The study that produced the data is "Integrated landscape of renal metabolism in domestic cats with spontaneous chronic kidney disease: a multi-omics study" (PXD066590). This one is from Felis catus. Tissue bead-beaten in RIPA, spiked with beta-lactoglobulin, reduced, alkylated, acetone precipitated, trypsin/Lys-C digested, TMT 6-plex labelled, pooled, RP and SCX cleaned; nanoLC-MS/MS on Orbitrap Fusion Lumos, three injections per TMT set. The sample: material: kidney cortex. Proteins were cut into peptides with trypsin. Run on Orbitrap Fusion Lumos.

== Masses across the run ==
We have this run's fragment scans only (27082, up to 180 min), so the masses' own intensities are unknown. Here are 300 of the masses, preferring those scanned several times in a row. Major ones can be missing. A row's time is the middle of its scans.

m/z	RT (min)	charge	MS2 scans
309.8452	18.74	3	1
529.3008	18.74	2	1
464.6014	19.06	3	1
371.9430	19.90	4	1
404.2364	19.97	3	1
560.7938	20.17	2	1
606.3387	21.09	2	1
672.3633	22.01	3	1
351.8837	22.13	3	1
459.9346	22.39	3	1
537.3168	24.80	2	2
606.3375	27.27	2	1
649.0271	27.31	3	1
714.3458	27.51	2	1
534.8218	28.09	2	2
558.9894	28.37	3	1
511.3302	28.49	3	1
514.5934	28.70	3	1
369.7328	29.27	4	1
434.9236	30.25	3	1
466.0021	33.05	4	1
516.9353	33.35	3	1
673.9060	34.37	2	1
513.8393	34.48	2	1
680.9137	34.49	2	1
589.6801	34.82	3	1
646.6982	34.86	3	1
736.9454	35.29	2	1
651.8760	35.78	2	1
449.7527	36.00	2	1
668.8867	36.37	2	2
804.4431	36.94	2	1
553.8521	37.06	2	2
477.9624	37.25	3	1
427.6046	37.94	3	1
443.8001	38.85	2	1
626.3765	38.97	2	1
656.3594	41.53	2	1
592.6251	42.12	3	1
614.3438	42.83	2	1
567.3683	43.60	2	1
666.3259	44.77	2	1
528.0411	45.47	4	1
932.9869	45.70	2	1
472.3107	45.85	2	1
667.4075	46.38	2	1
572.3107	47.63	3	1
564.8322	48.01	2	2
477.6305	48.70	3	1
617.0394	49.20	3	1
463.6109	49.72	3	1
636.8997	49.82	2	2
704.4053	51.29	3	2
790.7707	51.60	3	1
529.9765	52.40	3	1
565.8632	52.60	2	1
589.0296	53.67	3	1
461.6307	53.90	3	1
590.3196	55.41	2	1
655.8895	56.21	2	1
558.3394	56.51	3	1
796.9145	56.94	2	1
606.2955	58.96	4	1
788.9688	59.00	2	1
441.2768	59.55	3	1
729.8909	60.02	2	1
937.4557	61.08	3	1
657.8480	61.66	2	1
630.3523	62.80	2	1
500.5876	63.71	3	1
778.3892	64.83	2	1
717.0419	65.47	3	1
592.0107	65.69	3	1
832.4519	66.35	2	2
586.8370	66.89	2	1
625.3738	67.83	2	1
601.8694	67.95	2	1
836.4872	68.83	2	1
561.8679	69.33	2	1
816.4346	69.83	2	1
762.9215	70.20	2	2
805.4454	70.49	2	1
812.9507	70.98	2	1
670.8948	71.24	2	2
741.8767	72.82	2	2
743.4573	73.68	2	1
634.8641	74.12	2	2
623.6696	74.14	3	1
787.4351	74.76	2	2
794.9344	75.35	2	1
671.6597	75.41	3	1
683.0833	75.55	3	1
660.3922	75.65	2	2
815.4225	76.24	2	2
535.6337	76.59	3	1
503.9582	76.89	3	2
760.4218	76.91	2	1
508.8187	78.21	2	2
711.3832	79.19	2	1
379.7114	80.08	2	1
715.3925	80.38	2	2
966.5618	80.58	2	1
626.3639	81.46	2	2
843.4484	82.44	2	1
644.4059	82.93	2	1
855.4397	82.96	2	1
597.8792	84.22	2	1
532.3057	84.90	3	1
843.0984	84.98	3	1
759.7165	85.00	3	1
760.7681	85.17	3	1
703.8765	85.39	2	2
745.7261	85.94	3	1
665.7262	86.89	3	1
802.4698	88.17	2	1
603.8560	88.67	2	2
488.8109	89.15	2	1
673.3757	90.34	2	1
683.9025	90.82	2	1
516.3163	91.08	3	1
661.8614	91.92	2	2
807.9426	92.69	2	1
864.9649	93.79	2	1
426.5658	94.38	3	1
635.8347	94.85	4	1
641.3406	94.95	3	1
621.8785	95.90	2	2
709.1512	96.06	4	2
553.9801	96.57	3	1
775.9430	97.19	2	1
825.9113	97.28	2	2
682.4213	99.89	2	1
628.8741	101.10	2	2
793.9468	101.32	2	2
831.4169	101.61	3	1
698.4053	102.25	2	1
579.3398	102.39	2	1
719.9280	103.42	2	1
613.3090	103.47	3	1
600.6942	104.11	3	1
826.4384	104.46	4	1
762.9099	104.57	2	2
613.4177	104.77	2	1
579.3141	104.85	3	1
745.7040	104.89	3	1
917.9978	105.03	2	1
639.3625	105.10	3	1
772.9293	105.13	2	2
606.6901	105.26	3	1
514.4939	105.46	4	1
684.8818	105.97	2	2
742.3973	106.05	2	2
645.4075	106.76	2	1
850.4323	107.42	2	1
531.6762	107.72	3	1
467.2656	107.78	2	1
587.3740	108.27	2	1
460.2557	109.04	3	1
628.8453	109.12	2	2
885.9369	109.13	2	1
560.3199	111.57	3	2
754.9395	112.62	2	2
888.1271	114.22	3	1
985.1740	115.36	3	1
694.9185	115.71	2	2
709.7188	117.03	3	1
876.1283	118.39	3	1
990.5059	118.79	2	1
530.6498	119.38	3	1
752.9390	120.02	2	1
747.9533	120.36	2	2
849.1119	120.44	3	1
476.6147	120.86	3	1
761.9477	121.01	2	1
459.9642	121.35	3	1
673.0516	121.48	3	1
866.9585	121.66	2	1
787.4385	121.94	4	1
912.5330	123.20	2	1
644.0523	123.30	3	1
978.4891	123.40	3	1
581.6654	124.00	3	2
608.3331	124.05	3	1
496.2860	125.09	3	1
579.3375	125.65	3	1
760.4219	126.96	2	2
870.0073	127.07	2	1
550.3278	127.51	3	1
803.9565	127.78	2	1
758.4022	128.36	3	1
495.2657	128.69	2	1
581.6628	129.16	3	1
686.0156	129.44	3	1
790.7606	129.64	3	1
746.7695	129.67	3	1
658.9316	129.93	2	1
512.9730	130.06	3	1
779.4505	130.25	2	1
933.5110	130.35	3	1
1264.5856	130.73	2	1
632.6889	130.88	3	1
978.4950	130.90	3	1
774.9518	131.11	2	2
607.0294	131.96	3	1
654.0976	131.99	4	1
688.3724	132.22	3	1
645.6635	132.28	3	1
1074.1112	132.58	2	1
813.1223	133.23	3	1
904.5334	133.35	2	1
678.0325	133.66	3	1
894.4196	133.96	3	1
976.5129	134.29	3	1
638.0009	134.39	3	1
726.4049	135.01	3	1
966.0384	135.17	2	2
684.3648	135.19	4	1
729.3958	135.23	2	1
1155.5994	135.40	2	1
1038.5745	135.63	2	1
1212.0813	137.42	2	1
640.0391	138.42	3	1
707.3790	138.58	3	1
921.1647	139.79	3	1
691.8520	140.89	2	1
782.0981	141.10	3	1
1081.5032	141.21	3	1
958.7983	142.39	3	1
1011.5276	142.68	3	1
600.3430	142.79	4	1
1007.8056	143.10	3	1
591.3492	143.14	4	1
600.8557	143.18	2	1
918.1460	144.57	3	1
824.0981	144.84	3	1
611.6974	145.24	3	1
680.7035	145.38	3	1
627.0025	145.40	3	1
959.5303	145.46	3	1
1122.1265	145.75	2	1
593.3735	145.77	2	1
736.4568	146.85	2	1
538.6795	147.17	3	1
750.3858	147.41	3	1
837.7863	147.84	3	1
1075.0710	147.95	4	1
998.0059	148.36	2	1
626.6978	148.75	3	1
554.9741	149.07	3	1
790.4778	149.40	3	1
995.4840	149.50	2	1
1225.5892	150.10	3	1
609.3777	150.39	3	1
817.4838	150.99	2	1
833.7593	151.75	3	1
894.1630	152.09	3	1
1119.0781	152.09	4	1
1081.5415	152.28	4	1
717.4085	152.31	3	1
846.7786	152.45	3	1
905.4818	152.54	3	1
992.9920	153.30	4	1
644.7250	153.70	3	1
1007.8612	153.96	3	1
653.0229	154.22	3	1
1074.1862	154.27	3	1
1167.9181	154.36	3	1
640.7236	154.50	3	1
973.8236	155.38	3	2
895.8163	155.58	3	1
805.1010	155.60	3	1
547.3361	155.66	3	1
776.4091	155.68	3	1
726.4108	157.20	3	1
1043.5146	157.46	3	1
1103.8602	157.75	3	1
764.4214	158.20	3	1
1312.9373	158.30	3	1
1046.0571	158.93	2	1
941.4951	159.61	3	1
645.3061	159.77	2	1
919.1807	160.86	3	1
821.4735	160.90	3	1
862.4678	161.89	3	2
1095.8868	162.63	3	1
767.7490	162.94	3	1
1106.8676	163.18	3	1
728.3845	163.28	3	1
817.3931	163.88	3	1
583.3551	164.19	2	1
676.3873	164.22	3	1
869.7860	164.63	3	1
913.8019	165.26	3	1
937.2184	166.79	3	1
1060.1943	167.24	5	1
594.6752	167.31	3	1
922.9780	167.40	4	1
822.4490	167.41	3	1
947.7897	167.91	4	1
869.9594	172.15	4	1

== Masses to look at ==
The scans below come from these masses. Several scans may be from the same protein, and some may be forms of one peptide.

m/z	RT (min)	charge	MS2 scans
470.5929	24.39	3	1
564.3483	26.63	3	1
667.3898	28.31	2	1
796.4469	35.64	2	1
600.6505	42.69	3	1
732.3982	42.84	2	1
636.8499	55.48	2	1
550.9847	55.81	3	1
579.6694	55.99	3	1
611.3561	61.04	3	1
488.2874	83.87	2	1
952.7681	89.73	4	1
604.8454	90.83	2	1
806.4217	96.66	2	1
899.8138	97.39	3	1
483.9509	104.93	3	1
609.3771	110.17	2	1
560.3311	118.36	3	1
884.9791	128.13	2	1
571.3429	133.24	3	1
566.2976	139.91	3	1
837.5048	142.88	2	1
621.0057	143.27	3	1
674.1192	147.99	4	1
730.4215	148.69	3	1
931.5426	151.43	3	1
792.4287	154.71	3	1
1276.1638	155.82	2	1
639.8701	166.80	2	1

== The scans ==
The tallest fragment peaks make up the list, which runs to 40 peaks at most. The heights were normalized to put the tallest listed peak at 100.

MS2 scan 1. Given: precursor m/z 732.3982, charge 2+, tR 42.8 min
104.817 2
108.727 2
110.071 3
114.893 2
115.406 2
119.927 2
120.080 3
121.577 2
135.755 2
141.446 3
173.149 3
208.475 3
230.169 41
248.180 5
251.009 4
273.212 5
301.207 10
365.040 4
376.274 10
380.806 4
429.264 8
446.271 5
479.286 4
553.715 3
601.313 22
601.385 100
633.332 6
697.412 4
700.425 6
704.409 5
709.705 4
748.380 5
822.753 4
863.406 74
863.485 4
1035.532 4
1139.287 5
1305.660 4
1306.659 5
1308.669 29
Fragment annotation:
y1 +K[TMT6plex] 376.274
y4 +PGA 601.385
y6 +FD 863.485
y8 +GD 1035.532
b1 +[TMT6plex]-A 301.207
b2 +Q 429.264
b4 +GD 601.313
b5 +F 748.380
b6 +D 863.406
a1 273.212
imm(F) 120.080
cleaved tag 230.169
Hits: {"[TMT6plex]-AQGDFDPGAK[TMT6plex]": 0.99}

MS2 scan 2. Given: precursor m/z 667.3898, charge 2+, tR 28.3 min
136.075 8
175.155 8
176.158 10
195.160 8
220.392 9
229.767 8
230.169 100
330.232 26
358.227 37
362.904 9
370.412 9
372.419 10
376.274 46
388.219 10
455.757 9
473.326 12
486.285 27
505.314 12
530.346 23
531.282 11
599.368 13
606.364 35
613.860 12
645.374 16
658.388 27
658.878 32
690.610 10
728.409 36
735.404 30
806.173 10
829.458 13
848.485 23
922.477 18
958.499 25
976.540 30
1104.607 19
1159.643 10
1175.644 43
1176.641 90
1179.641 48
Fragment annotation:
y1 +K[TMT6plex] 376.274
y2 +E 505.314
y3 +T 606.364
y4 +E 735.404
y5 +L 848.485
y6 +Q 976.540
b1 +[TMT6plex]-Q 358.227
b2 +Q 486.285
b3 +L 599.368
b4 +E 728.409
b5 +T 829.458
b6 +E 958.499
a1 330.232
parent-H2O^2+ 658.388
parent-NH3^2+ 658.878
cleaved tag 230.169
Hits: {"[TMT6plex]-QQLETEK[TMT6plex]": 0.99}

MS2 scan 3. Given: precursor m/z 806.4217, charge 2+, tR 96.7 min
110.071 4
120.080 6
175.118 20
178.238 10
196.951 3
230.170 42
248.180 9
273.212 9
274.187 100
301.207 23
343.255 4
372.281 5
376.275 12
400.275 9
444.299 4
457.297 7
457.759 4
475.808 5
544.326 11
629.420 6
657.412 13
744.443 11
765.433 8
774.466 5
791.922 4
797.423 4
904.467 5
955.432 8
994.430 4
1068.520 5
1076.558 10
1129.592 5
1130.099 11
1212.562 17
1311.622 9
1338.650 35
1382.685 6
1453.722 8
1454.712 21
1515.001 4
Fragment annotation:
y1 +R 175.118
y2 +V 274.187
y8 955.432
y9 +I 1068.520
y11 +GS 1212.562
y12 +V 1311.622
b1 +[TMT6plex]-A 301.207
b2 +V 400.275
b3 +G 457.297
b4 +S 544.326
b5 +I 657.412
b6 +S 744.443
b7 +C[Carbamidomethyl] 904.467
b9 +TA 1076.558
b11 +FD 1338.650
a1 273.212
a2 372.281
a5 629.420
parent-H2O^2+ 797.423
imm(F) 120.080
cleaved tag 230.170
Hits: {"[TMT6plex]-AVGSISC[Carbamidomethyl]TAFDVR": 0.99}

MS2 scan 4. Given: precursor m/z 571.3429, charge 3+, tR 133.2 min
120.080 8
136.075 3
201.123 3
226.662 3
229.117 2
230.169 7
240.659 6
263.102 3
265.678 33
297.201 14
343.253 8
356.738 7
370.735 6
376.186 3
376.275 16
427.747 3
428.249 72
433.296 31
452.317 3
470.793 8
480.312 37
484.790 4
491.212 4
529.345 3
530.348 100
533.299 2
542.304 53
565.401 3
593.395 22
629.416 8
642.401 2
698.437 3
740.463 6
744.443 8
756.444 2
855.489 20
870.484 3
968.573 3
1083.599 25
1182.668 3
Fragment annotation:
y1 +K[TMT6plex] 376.275
y2 +G 433.296
y3 +P 530.348
y3^2+ 265.678
y4 +V 629.416
y5 +D 744.443
b1 +[TMT6plex]-L 343.253
b2 +H 480.312
b2^2+ 240.659
b3 +L 593.395
b3^2+ 297.201
b4 +F 740.463
b4^2+ 370.735
b5 +D 855.489
b5^2+ 428.249
b6 +I 968.573
b6^2+ 484.790
b7 +D 1083.599
b7^2+ 542.304
b8 +V 1182.668
b7-H2O^2+ 533.299
a2 452.317
a3 565.401
internal DI-CO 201.123
internal DI 229.117
internal FD 263.102
internal LFD 376.186
internal FDID 491.212
imm(F) 120.080
cleaved tag 230.169
Hits: {"[TMT6plex]-LHLFDIDVPGK[TMT6plex]": 0.99}

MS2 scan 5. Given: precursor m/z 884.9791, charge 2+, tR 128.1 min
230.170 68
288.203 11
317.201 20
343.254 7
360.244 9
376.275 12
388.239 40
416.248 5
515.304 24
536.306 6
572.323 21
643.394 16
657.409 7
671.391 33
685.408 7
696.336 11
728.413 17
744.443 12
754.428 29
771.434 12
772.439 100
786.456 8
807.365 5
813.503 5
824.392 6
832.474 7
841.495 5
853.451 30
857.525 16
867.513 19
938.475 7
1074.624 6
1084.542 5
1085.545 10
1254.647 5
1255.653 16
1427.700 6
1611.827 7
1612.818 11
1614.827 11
Fragment annotation:
y1 +K[TMT6plex] 376.275
y2 +C[Carbamidomethyl] 536.306
y3 +C[Carbamidomethyl] 696.336
y4 +Q 824.392
y6 +FL 1084.542
y8 +GL 1254.647
b1 +[TMT6plex]-L 343.254
b3 +GD 515.304
b4 +G 572.323
b5 +L 685.408
b6 +F 832.474
y4-NH3 807.365
a5 657.409
cleaved tag 230.170
Hits: {"[TMT6plex]-LGDGLFLQC[Carbamidomethyl]C[Carbamidomethyl]K[TMT6plex]": 0.99}

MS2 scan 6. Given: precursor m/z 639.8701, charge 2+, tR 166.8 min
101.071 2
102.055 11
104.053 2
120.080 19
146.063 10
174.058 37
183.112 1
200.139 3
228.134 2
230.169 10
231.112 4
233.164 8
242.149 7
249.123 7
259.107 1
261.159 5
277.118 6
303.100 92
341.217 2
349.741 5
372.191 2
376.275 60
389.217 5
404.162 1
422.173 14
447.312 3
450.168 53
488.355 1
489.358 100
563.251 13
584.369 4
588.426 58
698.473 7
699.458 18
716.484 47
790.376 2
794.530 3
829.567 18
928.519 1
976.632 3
Fragment annotation:
y1 +K[TMT6plex] 376.275
y2 +L 489.358
y3 +V 588.426
y4 +Q 716.484
y5 +L 829.567
y6 +F 976.632
b1 +[Acetyl]-M 174.058
b2 +E 303.100
b3 +F 450.168
b4 +L 563.251
b6 +QV 790.376
y4-H2O 698.473
y4-NH3 699.458
a1 146.063
a3 422.173
internal QV-CO 200.139
internal QV 228.134
internal FL-CO 233.164
internal LQ 242.149
internal EF-CO 249.123
internal EF-H2O 259.107
internal FL 261.159
internal EF 277.118
internal LQV 341.217
internal FLQ 389.217
imm(Q) 101.071
imm(E) 102.055
imm(M) 104.053
imm(F) 120.080
cleaved tag 230.169
Hits: {"[Acetyl]-MEFLQVLK[TMT6plex]": 0.99}

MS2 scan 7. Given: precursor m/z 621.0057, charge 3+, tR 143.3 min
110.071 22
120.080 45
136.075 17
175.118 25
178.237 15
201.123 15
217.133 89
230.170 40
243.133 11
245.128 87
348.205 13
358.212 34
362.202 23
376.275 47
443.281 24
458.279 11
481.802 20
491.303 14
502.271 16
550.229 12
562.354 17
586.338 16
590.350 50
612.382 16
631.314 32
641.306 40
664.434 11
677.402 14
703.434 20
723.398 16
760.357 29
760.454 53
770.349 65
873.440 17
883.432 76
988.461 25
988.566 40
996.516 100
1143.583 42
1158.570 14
Fragment annotation:
y1 +R 175.118
y4 +QQA 502.271
y5 +E 631.314
y6 +E 760.357
y7 +L 873.440
y8 +D 988.461
y10 +GL 1158.570
b2 +[TMT6plex]-VN 443.281
b3 +F 590.350
b4 +L 703.434
b5 +G 760.454
b7 +LD 988.566
a3 562.354
imm(F) 120.080
cleaved tag 230.170
Hits: {"[TMT6plex]-VNFLGLDLEEQQAR": 0.99}

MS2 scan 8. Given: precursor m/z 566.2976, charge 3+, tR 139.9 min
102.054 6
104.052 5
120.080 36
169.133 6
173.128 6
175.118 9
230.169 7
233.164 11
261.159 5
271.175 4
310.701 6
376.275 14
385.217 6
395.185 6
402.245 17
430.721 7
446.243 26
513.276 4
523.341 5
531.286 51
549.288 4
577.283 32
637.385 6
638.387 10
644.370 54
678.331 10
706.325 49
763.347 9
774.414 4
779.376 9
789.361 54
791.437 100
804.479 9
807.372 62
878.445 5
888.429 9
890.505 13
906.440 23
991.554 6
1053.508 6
Fragment annotation:
y1 +R 175.118
y3 +NL 402.245
y4 +E 531.286
y5 +L 644.370
y6 +F 791.437
y7 +V 890.505
y8 +T 991.554
b2 +[TMT6plex]-SE 446.243
b3 +M 577.283
b4 +E 706.325
b5 +T 807.372
b6 +V 906.440
b7 +F 1053.508
y2-NH3 271.175
y3-NH3 385.217
y4-H2O 513.276
y6-NH3 774.414
b5-H2O 789.361
b6-H2O 888.429
a3 549.288
a4 678.331
a5 779.376
a6 878.445
internal FL-CO 233.164
internal FL 261.159
imm(E) 102.054
imm(M) 104.052
imm(F) 120.080
cleaved tag 230.169
Hits: {"[TMT6plex]-SEMETVFLENLR": 0.99}

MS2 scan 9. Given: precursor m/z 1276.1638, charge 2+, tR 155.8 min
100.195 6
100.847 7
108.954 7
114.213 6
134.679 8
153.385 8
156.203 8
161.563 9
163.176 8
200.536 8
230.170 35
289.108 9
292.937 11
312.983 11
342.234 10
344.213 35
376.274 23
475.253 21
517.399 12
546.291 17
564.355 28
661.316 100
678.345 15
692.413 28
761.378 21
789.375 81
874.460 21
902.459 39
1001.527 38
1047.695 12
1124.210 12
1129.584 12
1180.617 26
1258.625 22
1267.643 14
Fragment annotation:
y1 +K[TMT6plex] 376.274
y3 +ST 564.355
y4 +Q 692.413
y8 1180.617
b1 +[TMT6plex]-N 344.213
b2 +M 475.253
b3 +A 546.291
b4 +D 661.316
b5 +Q 789.375
b6 +I 902.459
b7 +V 1001.527
b8 +Q 1129.584
b9 +E 1258.625
a5 761.378
a6 874.460
parent-NH3^2+ 1267.643
cleaved tag 230.170
Hits: {"[TMT6plex]-NMADQIVQEIC[Carbamidomethyl]SQIQSTK[TMT6plex]": 0.99}

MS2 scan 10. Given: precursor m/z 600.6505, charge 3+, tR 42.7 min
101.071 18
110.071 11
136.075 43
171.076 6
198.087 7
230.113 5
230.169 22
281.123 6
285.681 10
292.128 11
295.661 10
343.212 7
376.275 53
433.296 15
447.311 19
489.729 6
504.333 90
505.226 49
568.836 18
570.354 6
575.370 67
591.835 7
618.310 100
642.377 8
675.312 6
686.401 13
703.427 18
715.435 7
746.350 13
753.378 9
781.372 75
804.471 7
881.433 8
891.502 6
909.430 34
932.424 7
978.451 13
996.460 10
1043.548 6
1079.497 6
Fragment annotation:
y1 +K[TMT6plex] 376.275
y2 +A 447.311
y3 +G 504.333
y4 +A 575.370
y5 +Q 703.427
y6 +T 804.471
y7 +S 891.502
b2 +[TMT6plex]-C[Carbamidomethyl]D 505.226
b3 +I 618.310
b4 +Y 781.372
b5 +Q 909.430
b6 +S 996.460
y5-NH3 686.401
b6-H2O 978.451
b7-H2O 1079.497
a4 753.378
a5 881.433
internal TQ 230.113
internal YQ 292.128
imm(Q) 101.071
imm(Y) 136.075
cleaved tag 230.169
Hits: {"[TMT6plex]-C[Carbamidomethyl]DIYQSTQAGAK[TMT6plex]": 0.99}

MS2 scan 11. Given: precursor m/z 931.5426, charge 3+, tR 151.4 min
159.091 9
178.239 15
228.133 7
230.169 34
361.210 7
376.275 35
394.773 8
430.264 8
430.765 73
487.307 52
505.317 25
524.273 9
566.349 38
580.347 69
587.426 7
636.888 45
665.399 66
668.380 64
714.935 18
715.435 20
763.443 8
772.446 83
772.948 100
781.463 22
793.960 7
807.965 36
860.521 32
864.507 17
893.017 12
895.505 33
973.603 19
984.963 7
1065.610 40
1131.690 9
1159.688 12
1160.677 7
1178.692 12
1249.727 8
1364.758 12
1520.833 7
Fragment annotation:
y1 +K[TMT6plex] 376.275
y2 +E 505.317
y3 +Y 668.380
y4 +I 781.463
y5 +N 895.505
y7 +GL 1065.610
y8 +L 1178.692
y9 +A 1249.727
y10 +D 1364.758
b1 +[TMT6plex]-K[TMT6plex] 587.426
b4 +GTD 860.521
b4^2+ 430.765
b5 +L 973.603
b5^2+ 487.307
b6 +W 1159.688
b6^2+ 580.347
b7^2+ +L 636.888
b8^2+ +G 665.399
b9^2+ +V 714.935
b10^2+ +D 772.446
b11^2+ +A 807.965
b12^2+ +L 864.507
b13^2+ +G 893.017
y8-H2O 1160.677
a6 1131.690
internal LN 228.133
imm(W) 159.091
cleaved tag 230.169
b9^2+ isotope 715.435
b10^2+ isotope 772.948
Hits: {"[TMT6plex]-K[TMT6plex]GTDLWLGVDALGLNIYEK[TMT6plex]": 0.99}

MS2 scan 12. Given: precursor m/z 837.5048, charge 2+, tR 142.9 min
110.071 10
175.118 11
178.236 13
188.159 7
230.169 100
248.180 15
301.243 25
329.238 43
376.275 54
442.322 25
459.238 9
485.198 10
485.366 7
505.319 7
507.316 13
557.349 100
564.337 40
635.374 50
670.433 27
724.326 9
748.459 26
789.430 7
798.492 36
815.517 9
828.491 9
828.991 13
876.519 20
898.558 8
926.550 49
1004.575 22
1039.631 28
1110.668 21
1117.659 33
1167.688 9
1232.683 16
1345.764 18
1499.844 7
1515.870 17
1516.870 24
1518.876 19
Fragment annotation:
y1 +K[TMT6plex] 376.275
y2 +M 507.316
y3 +G 564.337
y4 +A 635.374
y5 +I 748.459
y6 +Q 876.519
y7 +Q 1004.575
y8 +L 1117.659
y9 +D 1232.683
y10 +L 1345.764
b1 +[TMT6plex]-V 329.238
b2 +L 442.322
b3 +D 557.349
b4 +L 670.433
b5 +Q 798.492
b6 +Q 926.550
b7 +I 1039.631
b8 +A 1110.668
b9 +G 1167.688
a1 301.243
a6 898.558
parent-H2O^2+ 828.491
parent-NH3^2+ 828.991
cleaved tag 230.169
Hits: {"[TMT6plex]-VLDLQQIAGMK[TMT6plex]": 0.99}

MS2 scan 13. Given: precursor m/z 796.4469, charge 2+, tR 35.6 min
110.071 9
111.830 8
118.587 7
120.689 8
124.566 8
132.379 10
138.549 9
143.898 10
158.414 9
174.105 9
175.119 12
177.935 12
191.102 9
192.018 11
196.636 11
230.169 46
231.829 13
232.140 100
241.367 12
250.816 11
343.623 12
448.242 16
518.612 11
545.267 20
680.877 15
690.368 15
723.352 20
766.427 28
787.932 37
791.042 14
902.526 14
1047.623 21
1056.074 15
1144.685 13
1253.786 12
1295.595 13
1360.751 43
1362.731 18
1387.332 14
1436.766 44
Fragment annotation:
y1 +R 175.119
y2 +G 232.140
y5 +PTD 545.267
y6 +K[TMT6plex] 902.526
b2 +[TMT6plex]-SM 448.242
b4 +LE 690.368
b5 +K[TMT6plex] 1047.623
b6 +P 1144.685
b8 +TD 1360.751
b8^2+ 680.877
parent-NH3^2+ 787.932
cleaved tag 230.169
Hits: {"[TMT6plex]-SMLEK[TMT6plex]PTDGR": 0.99}

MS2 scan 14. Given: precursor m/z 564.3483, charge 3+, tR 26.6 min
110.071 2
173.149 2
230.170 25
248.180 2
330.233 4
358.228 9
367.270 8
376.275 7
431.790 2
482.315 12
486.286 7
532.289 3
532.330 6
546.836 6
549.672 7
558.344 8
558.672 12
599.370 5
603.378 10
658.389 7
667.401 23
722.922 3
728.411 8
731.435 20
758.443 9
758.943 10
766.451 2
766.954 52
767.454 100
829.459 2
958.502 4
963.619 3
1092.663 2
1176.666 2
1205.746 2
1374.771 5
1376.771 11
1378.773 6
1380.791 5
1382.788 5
Relative to scan 2, the neutral mass is about 357.26 Da heavier. Recurring here: scan 2's b1, b2, b3, b4, b5, b6 and y1. Moved by the same mass: scan 2's y3 to 963.619 (y4 here), y4 to 1092.663 (y5 here), y5 to 1205.746 (y6 here).
Fragment annotation:
y1 +K[TMT6plex] 376.275
y2^2+ +K[TMT6plex] 367.270
y3^2+ +E 431.790
y4 +T 963.619
y4^2+ 482.315
y5 +E 1092.663
y5^2+ 546.836
y6 +L 1205.746
y6^2+ 603.378
y7^2+ +Q 667.401
b1 +[TMT6plex]-Q 358.228
b2 +Q 486.286
b3 +L 599.370
b4 +E 728.411
b5 +T 829.459
b6 +E 958.502
b7^2+ +K[TMT6plex] 658.389
a1 330.233
parent-H2O^3+ 558.344
parent-NH3^3+ 558.672
cleaved tag 230.170
Hits: {"[TMT6plex]-QQLETEK[TMT6plex]K[TMT6plex]": 0.99}

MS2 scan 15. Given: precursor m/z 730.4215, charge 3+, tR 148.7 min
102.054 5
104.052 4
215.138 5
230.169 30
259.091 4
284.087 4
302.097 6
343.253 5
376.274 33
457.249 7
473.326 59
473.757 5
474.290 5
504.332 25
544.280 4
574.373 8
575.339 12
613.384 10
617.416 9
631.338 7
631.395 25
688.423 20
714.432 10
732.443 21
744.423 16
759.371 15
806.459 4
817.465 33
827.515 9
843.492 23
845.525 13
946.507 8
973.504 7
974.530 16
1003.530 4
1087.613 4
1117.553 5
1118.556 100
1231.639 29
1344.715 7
Fragment annotation:
y1 +K[TMT6plex] 376.274
y2 +P 473.326
y3 +T 574.373
y4 +G 631.395
y5 +T 732.443
y6 +L 845.525
b1 +[TMT6plex]-I 343.253
b2 +M 474.290
b3 +T 575.339
b4 +L 688.423
b5 +E 817.465
b6 +E 946.507
b7 +G 1003.530
b8 +D 1118.556
b9 +I 1231.639
b10 +I 1344.715
y4-H2O 613.384
y5-H2O 714.432
y6-H2O 827.515
internal TL 215.138
internal EE 259.091
internal EGD-H2O 284.087
internal EGD 302.097
imm(E) 102.054
imm(M) 104.052
cleaved tag 230.169
Hits: {"[TMT6plex]-IMTLEEGDIILTGTPK[TMT6plex]": 0.99}

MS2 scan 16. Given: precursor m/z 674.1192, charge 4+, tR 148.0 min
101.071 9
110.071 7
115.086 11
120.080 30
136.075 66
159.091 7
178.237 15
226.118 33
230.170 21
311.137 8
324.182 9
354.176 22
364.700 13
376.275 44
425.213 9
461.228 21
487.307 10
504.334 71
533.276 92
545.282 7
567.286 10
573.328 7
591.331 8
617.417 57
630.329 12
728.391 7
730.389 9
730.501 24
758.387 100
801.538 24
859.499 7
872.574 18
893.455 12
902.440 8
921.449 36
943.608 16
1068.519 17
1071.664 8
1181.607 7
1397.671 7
Fragment annotation:
y1 +K[TMT6plex] 376.275
y2 +Q 504.334
y3 +L 617.417
y4 +I 730.501
y5 +A 801.538
y6 +A 872.574
y7 +A 943.608
y8 +Q 1071.664
b3 +[TMT6plex]-STD 533.276
b4 +P 630.329
b5 +Q 758.387
b6 +Y 921.449
b7 +F 1068.519
b8 +L 1181.607
b10 +DT 1397.671
y2-NH3 487.307
a5 730.389
a6 893.455
internal PQ 226.118
internal YF 311.137
internal PQQ 354.176
internal PQQA 425.213
internal PQQAAA 567.286
imm(Q) 101.071
imm(F) 120.080
imm(Y) 136.075
cleaved tag 230.170
Hits: {"[TMT6plex]-STDPQYFLDTPQQAAAILQK[TMT6plex]": 0.99}

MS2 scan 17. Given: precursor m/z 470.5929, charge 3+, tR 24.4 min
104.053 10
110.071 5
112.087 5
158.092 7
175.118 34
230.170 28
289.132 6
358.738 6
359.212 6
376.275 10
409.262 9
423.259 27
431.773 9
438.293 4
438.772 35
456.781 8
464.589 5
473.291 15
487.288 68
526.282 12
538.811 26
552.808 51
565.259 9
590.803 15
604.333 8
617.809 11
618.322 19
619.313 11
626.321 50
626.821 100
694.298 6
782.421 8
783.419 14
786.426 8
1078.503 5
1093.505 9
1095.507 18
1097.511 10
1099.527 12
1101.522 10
Fragment annotation:
y1 +R 175.118
y4 +QMM 565.259
y5 +E 694.298
y6^2+ +K[TMT6plex] 526.282
b1 +[TMT6plex]-E 359.212
b2^2+ +K[TMT6plex] 358.738
b3^2+ +E 423.259
b4^2+ +Q 487.288
b5^2+ +M 552.808
y1-NH3 158.092
y2-NH3 289.132
parent-H2O^3+ 464.589
imm(M) 104.053
imm(R-NH3) 112.087
cleaved tag 230.170
Hits: {"[TMT6plex]-EK[TMT6plex]EQMMR": 0.99}

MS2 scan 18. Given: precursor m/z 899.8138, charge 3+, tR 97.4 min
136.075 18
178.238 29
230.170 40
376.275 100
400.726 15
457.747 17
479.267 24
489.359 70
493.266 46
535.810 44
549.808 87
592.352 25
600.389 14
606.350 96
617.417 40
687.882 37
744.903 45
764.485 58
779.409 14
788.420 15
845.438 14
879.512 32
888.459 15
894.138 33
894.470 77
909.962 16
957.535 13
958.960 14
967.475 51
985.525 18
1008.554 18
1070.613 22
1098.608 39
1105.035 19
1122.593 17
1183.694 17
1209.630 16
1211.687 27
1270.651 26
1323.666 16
Fragment annotation:
y1 +K[TMT6plex] 376.275
y2 +I 489.359
y3 +Q 617.417
y4 +F 764.485
y5 +D 879.512
y6 +E 1008.554
y7 +N 1122.593
y8 +S 1209.630
y9 +N 1323.666
b5^2+ 400.726
b6^2+ +N 457.747
b7 +A 985.525
b7^2+ 493.266
b8 +I 1098.608
b8^2+ 549.808
b9 +I 1211.687
b9^2+ 606.350
b10^2+ +Y 687.882
b11^2+ +N 744.903
b12^2+ +S 788.420
b13^2+ +N 845.438
b14^2+ +E 909.962
b15^2+ +D 967.475
b17^2+ +FQ 1105.035
y3-NH3 600.389
b12-H2O^2+ 779.409
b15-NH3^2+ 958.960
a7 957.535
a8 1070.613
a9 1183.694
parent-NH3^3+ 894.138
imm(Y) 136.075
cleaved tag 230.170
parent-NH3^3+ isotope 894.470
Hits: {"[TMT6plex]-TSRPENAIIYNSNEDFQIK[TMT6plex]": 0.99}

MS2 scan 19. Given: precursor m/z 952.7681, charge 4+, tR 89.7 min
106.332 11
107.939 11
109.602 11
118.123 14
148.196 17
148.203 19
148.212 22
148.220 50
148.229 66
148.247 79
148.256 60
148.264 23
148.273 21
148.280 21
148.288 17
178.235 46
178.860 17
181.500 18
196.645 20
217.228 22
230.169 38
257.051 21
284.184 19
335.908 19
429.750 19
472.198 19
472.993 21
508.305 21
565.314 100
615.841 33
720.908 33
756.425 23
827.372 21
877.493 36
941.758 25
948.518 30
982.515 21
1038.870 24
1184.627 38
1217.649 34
Fragment annotation:
y17^2+ 1184.627
b6^2+ 565.314
b7^2+ +T 615.841
b9^2+ +PL 720.908
b10^2+ +A 756.425
b12^2+ +LE 877.493
parent-NH3^4+ 948.518
cleaved tag 230.169
Hits: {"[TMT6plex]-ENK[TMT6plex]PSDTPLALESTNTEK[TMT6plex]ETSLEETK[TMT6plex]": 0.60, "another sequence or form": 0.40}

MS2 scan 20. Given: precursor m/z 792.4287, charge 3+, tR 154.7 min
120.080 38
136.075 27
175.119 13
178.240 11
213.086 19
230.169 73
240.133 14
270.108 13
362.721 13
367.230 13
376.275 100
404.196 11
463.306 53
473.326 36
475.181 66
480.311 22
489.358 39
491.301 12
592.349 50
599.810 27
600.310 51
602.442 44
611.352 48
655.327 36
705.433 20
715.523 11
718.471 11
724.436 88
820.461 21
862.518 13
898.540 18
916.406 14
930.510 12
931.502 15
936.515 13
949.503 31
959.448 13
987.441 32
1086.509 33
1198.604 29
Fragment annotation:
y1 +K[TMT6plex] 376.275
y2 +I 489.358
y3 +L 602.442
y4 +L 715.523
b3 +[TMT6plex]-FYN[Deamidated] 655.327
b5 +TC[Carbamidomethyl] 916.406
b6 +A 987.441
b7 +V 1086.509
a6 959.448
internal GPD 270.108
imm(F) 120.080
imm(Y) 136.075
cleaved tag 230.169
Hits: {"[TMT6plex]-FYN[Deamidated]TC[Carbamidomethyl]AVFGPDGTLLIK[TMT6plex]": 0.98}

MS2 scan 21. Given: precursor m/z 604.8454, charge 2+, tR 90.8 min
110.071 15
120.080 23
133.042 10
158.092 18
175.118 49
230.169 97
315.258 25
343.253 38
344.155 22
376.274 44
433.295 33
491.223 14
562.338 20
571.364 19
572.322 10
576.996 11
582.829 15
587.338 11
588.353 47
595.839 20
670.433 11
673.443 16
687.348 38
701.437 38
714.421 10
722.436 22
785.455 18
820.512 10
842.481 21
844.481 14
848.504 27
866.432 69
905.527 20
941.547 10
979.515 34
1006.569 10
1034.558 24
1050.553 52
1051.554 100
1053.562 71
Fragment annotation:
y1 +R 175.118
y8 866.432
b1 +[TMT6plex]-I 343.253
b4 +GST 588.353
b5 +I 701.437
b6 +F 848.504
b7 +G 905.527
b8 +E 1034.558
y1-NH3 158.092
y3-NH3 344.155
y4-NH3 491.223
a1 315.258
a5 673.443
a6 820.512
a8 1006.569
parent-H2O^2+ 595.839
imm(F) 120.080
cleaved tag 230.169
Hits: {"[TMT6plex]-IGSTIFGER": 0.99}

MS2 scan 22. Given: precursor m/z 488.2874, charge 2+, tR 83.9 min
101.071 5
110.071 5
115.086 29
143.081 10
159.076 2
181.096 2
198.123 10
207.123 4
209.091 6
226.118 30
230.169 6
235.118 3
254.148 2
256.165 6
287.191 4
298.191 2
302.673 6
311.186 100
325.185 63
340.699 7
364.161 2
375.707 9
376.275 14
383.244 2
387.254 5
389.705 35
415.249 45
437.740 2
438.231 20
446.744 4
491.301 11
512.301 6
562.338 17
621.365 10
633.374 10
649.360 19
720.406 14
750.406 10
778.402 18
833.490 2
Fragment annotation: -
Hits: unknown

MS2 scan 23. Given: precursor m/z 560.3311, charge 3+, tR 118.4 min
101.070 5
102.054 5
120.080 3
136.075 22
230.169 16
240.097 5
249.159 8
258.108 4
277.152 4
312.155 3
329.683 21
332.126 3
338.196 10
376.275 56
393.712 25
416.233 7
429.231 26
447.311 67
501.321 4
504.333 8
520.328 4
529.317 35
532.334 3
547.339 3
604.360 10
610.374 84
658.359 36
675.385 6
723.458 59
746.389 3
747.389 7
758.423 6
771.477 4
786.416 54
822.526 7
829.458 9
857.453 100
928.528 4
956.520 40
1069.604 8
Fragment annotation:
y1 +K[TMT6plex] 376.275
y2 +A 447.311
y3 +Y 610.374
y4 +L 723.458
y5 +V 822.526
b2 +[TMT6plex]-EG 416.233
b3 +L 529.317
b4 +E 658.359
b5 +Q 786.416
b6 +A 857.453
b7 +V 956.520
b8 +L 1069.604
a3 501.321
a5 758.423
a6 829.458
a7 928.528
internal EQ-H2O 240.097
internal LY-CO 249.159
internal EQ 258.108
internal LY 277.152
imm(Q) 101.070
imm(E) 102.054
imm(Y) 136.075
cleaved tag 230.169
Hits: {"[TMT6plex]-EGLEQAVLYAK[TMT6plex]": 0.99}

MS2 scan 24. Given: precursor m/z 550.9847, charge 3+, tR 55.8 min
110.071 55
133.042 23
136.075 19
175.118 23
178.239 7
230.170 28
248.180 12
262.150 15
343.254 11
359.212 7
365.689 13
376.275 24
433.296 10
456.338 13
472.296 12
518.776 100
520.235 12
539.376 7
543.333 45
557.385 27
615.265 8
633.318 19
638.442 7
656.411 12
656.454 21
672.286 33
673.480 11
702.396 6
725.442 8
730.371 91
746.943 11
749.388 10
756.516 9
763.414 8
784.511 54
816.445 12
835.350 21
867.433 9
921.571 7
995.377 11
Fragment annotation:
y1 +R 175.118
y2 +S 262.150
y4 +EE 520.235
y5 +L 633.318
y6 +P 730.371
y6^2+ 365.689
y7 +H 867.433
b1 +[TMT6plex]-L 343.254
b2 +L 456.338
b3 +T 557.385
b4 +V 656.454
b5 +Q 784.511
b6 +H 921.571
b3-H2O 539.376
b4-H2O 638.442
a5 756.516
imm(H) 110.071
cleaved tag 230.170
Hits: {"[TMT6plex]-LLTVQHPLEESR": 0.99}
Probable co-eluting peptide: [TMT6plex]-ELALC[Carbamidomethyl]YGGMHDR, 3+, precursor 550.94. Ions: b2 472.296, b3 543.333, y5 615.265, y6 672.286, b5 816.445, y7 835.350, y8 995.377

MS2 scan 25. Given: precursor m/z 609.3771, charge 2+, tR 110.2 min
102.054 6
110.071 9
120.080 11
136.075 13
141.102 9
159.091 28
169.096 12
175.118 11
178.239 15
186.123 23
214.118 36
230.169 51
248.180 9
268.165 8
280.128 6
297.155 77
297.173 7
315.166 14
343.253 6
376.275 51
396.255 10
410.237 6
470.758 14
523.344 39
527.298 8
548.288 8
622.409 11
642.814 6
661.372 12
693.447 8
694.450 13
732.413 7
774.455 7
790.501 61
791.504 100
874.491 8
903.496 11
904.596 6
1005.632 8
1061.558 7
Fragment annotation: -
Hits: no confident match

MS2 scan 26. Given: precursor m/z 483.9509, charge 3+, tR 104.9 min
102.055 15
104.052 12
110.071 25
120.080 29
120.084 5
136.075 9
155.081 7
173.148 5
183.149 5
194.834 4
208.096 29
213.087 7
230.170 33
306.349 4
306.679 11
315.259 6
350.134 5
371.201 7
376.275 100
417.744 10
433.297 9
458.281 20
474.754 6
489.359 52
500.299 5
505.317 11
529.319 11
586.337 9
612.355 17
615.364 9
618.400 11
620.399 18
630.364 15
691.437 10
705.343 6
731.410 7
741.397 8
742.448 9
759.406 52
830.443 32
Fragment annotation:
y1 +K[TMT6plex] 376.275
y2 +I 489.359
y3 +M 620.399
y4 +A 691.437
b2 +[TMT6plex]-ID 458.281
b3 +A 529.319
b4 +T 630.364
b5 +E 759.406
b6 +A 830.443
b4-H2O 612.355
b5-H2O 741.397
a1 315.259
a5 731.410
imm(E) 102.055
imm(M) 104.052
cleaved tag 230.170
Hits: {"[TMT6plex]-IDATEAMIK[TMT6plex]": 0.99}

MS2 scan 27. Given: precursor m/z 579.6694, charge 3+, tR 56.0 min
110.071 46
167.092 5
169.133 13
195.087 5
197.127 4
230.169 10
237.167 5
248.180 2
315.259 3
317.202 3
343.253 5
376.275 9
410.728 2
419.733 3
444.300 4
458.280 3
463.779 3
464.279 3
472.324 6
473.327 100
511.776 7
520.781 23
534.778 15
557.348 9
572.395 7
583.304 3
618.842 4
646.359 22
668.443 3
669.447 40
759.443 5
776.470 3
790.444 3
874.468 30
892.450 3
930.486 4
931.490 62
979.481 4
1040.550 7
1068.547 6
Fragment annotation:
y1 +K[TMT6plex] 376.275
y2 +P 473.327
y2^2+ 237.167
y3 +V 572.395
y4 +P 669.447
b1 +[TMT6plex]-I 343.253
b2 +T 444.300
b4 +SD 646.359
b5 +L 759.443
b6 +D 874.468
b7 +G 931.490
b8 +H 1068.547
b8^2+ 534.778
b9^2+ +P 583.304
a1 315.259
a8 1040.550
internal GH-CO 167.092
internal PV-CO 169.133
internal GH 195.087
internal PV 197.127
imm(H) 110.071
cleaved tag 230.169
Hits: {"[TMT6plex]-ITSDLDGHPVPK[TMT6plex]": 0.99}

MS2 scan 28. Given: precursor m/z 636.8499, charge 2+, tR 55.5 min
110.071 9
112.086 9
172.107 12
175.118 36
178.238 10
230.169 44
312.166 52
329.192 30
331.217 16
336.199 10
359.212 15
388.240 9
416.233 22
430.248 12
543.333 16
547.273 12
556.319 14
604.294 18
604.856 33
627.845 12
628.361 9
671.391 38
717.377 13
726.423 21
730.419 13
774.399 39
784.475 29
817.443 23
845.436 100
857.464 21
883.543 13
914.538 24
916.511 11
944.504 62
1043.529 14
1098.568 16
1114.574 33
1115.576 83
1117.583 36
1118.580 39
Fragment annotation:
y1 +R 175.118
y3 +PG 329.192
y6 +GAV 556.319
y8 +GL 726.423
y9 +M 857.464
b2 +[TMT6plex]-GE 416.233
b3 +M 547.273
b4 +G 604.294
b5 +L 717.377
b6 +G 774.399
b7 +A 845.436
b8 +V 944.504
b10 +PG 1098.568
y3-NH3 312.166
a2 388.240
a7 817.443
a8 916.511
parent-H2O^2+ 627.845
imm(R-NH3) 112.086
cleaved tag 230.169
Hits: {"[TMT6plex]-GEMGLGAVPGR": 0.99}
Probable co-eluting peptide: [TMT6plex]-EAIQLVNTR, 2+, precursor 636.88. Ions: b2 430.248, b3 543.333, b4 671.391, y6 730.419, b5 784.475, b6 883.543, y8 914.538

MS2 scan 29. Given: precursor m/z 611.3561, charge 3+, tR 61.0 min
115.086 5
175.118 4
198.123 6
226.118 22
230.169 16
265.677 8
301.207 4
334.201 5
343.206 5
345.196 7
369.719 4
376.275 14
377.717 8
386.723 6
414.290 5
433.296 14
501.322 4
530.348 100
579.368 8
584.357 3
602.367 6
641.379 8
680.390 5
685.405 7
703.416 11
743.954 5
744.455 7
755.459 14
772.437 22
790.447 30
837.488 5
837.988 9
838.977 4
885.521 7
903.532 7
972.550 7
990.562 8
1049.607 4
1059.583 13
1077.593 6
Fragment annotation:
y1 +K[TMT6plex] 376.275
y2 +G 433.296
y3 +P 530.348
y3^2+ 265.677
y5 +PQ 755.459
b1 +[TMT6plex]-A 301.207
b2 +L 414.290
b3 +S 501.322
b4 +T 602.367
b5 +T 703.416
b6 +S 790.447
b7 +I 903.532
b8 +S 990.562
b9 +S 1077.593
y4-NH3 641.379
y5-NH3^2+ 369.719
b4-H2O 584.357
b5-H2O 685.405
b6-H2O 772.437
b7-H2O 885.521
b8-H2O 972.550
b9-H2O 1059.583
a9 1049.607
internal PQ-CO 198.123
internal PQ 226.118
cleaved tag 230.169
Hits: {"[TMT6plex]-ALSTTSISSPQPGK[TMT6plex]": 0.99}

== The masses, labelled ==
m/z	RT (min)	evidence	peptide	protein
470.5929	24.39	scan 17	[TMT6plex]-EK[TMT6plex]EQMMR	EZR
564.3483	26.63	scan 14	[TMT6plex]-QQLETEK[TMT6plex]K[TMT6plex]	EZR
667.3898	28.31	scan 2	[TMT6plex]-QQLETEK[TMT6plex]	EZR
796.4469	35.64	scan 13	[TMT6plex]-SMLEK[TMT6plex]PTDGR	ACE
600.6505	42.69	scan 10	[TMT6plex]-C[Carbamidomethyl]DIYQSTQAGAK[TMT6plex]	ACE
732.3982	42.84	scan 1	[TMT6plex]-AQGDFDPGAK[TMT6plex]	ACE
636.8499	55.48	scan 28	[TMT6plex]-GEMGLGAVPGR	HYI
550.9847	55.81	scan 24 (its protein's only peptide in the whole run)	[TMT6plex]-LLTVQHPLEESR	SCYL2 (rests on one peptide)
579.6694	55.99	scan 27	[TMT6plex]-ITSDLDGHPVPK[TMT6plex]	TKT
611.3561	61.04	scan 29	[TMT6plex]-ALSTTSISSPQPGK[TMT6plex]	Drebrin like (A0ABI7X5Z9)
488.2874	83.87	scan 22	not assigned	-
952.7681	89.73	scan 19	[TMT6plex]-ENK[TMT6plex]PSDTPLALESTNTEK[TMT6plex]ETSLEETK[TMT6plex] (uncertain)	HUWE1, if the peptide is right
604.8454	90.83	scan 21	[TMT6plex]-IGSTIFGER	PLPBP
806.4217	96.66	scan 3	[TMT6plex]-AVGSISC[Carbamidomethyl]TAFDVR	CLUH
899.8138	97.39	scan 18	[TMT6plex]-TSRPENAIIYNSNEDFQIK[TMT6plex]	TKT
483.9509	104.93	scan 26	[TMT6plex]-IDATEAMIK[TMT6plex]	ACE
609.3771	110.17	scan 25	not assigned	-
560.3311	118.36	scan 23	[TMT6plex]-EGLEQAVLYAK[TMT6plex]	HYI
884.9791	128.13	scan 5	[TMT6plex]-LGDGLFLQC[Carbamidomethyl]C[Carbamidomethyl]K[TMT6plex]	IDH3G
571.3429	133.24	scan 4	[TMT6plex]-LHLFDIDVPGK[TMT6plex]	NIT2
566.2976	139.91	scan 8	[TMT6plex]-SEMETVFLENLR	HYI
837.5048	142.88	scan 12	[TMT6plex]-VLDLQQIAGMK[TMT6plex]	PSMD13
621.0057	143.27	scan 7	[TMT6plex]-VNFLGLDLEEQQAR	ACE
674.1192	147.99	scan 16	[TMT6plex]-STDPQYFLDTPQQAAAILQK[TMT6plex]	HYI
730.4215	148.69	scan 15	[TMT6plex]-IMTLEEGDIILTGTPK[TMT6plex]	FAHD1
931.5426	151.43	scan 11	[TMT6plex]-K[TMT6plex]GTDLWLGVDALGLNIYEK[TMT6plex]	EZR
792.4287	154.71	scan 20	[TMT6plex]-FYN[Deamidated]TC[Carbamidomethyl]AVFGPDGTLLIK[TMT6plex]	NIT2
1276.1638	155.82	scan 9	[TMT6plex]-NMADQIVQEIC[Carbamidomethyl]SQIQSTK[TMT6plex]	TKT
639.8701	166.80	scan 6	[Acetyl]-MEFLQVLK[TMT6plex]	NDUFA12

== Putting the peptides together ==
- Scans 1, 7, 10, 13 and 26: 5 peptides of Angiotensin-converting enzyme (ACE, A0ABI7Z7Y4). These scans cover residues 356-365, 567-578, 914-922, 1117-1126 and 1253-1266 of its 1316 residues.
- Scans 2, 11, 14 and 17: 4 peptides of FERM domain-containing protein (EZR, A0ABI7YAT5). These scans cover residues 212-230, 321-328 and 336-342 of its 586 residues.
- Scans 4 and 20: 2 peptides of Omega-amidase NIT2 (NIT2, A0ABI7X8I0). These scans cover residues 91-107 and 111-121 of its 274 residues.
- Scans 8, 16, 23 and 28: 4 peptides of Hydroxypyruvate isomerase (putative) (HYI, A0ABI8AF89). These scans cover residues 72-82, 88-98, 209-220 and 242-261 of its 363 residues.
- Scans 9, 18 and 27: 3 peptides of Transketolase (TKT, A0ABI7YVR3). These scans cover residues 103-114, 328-345 and 535-553 of its 686 residues.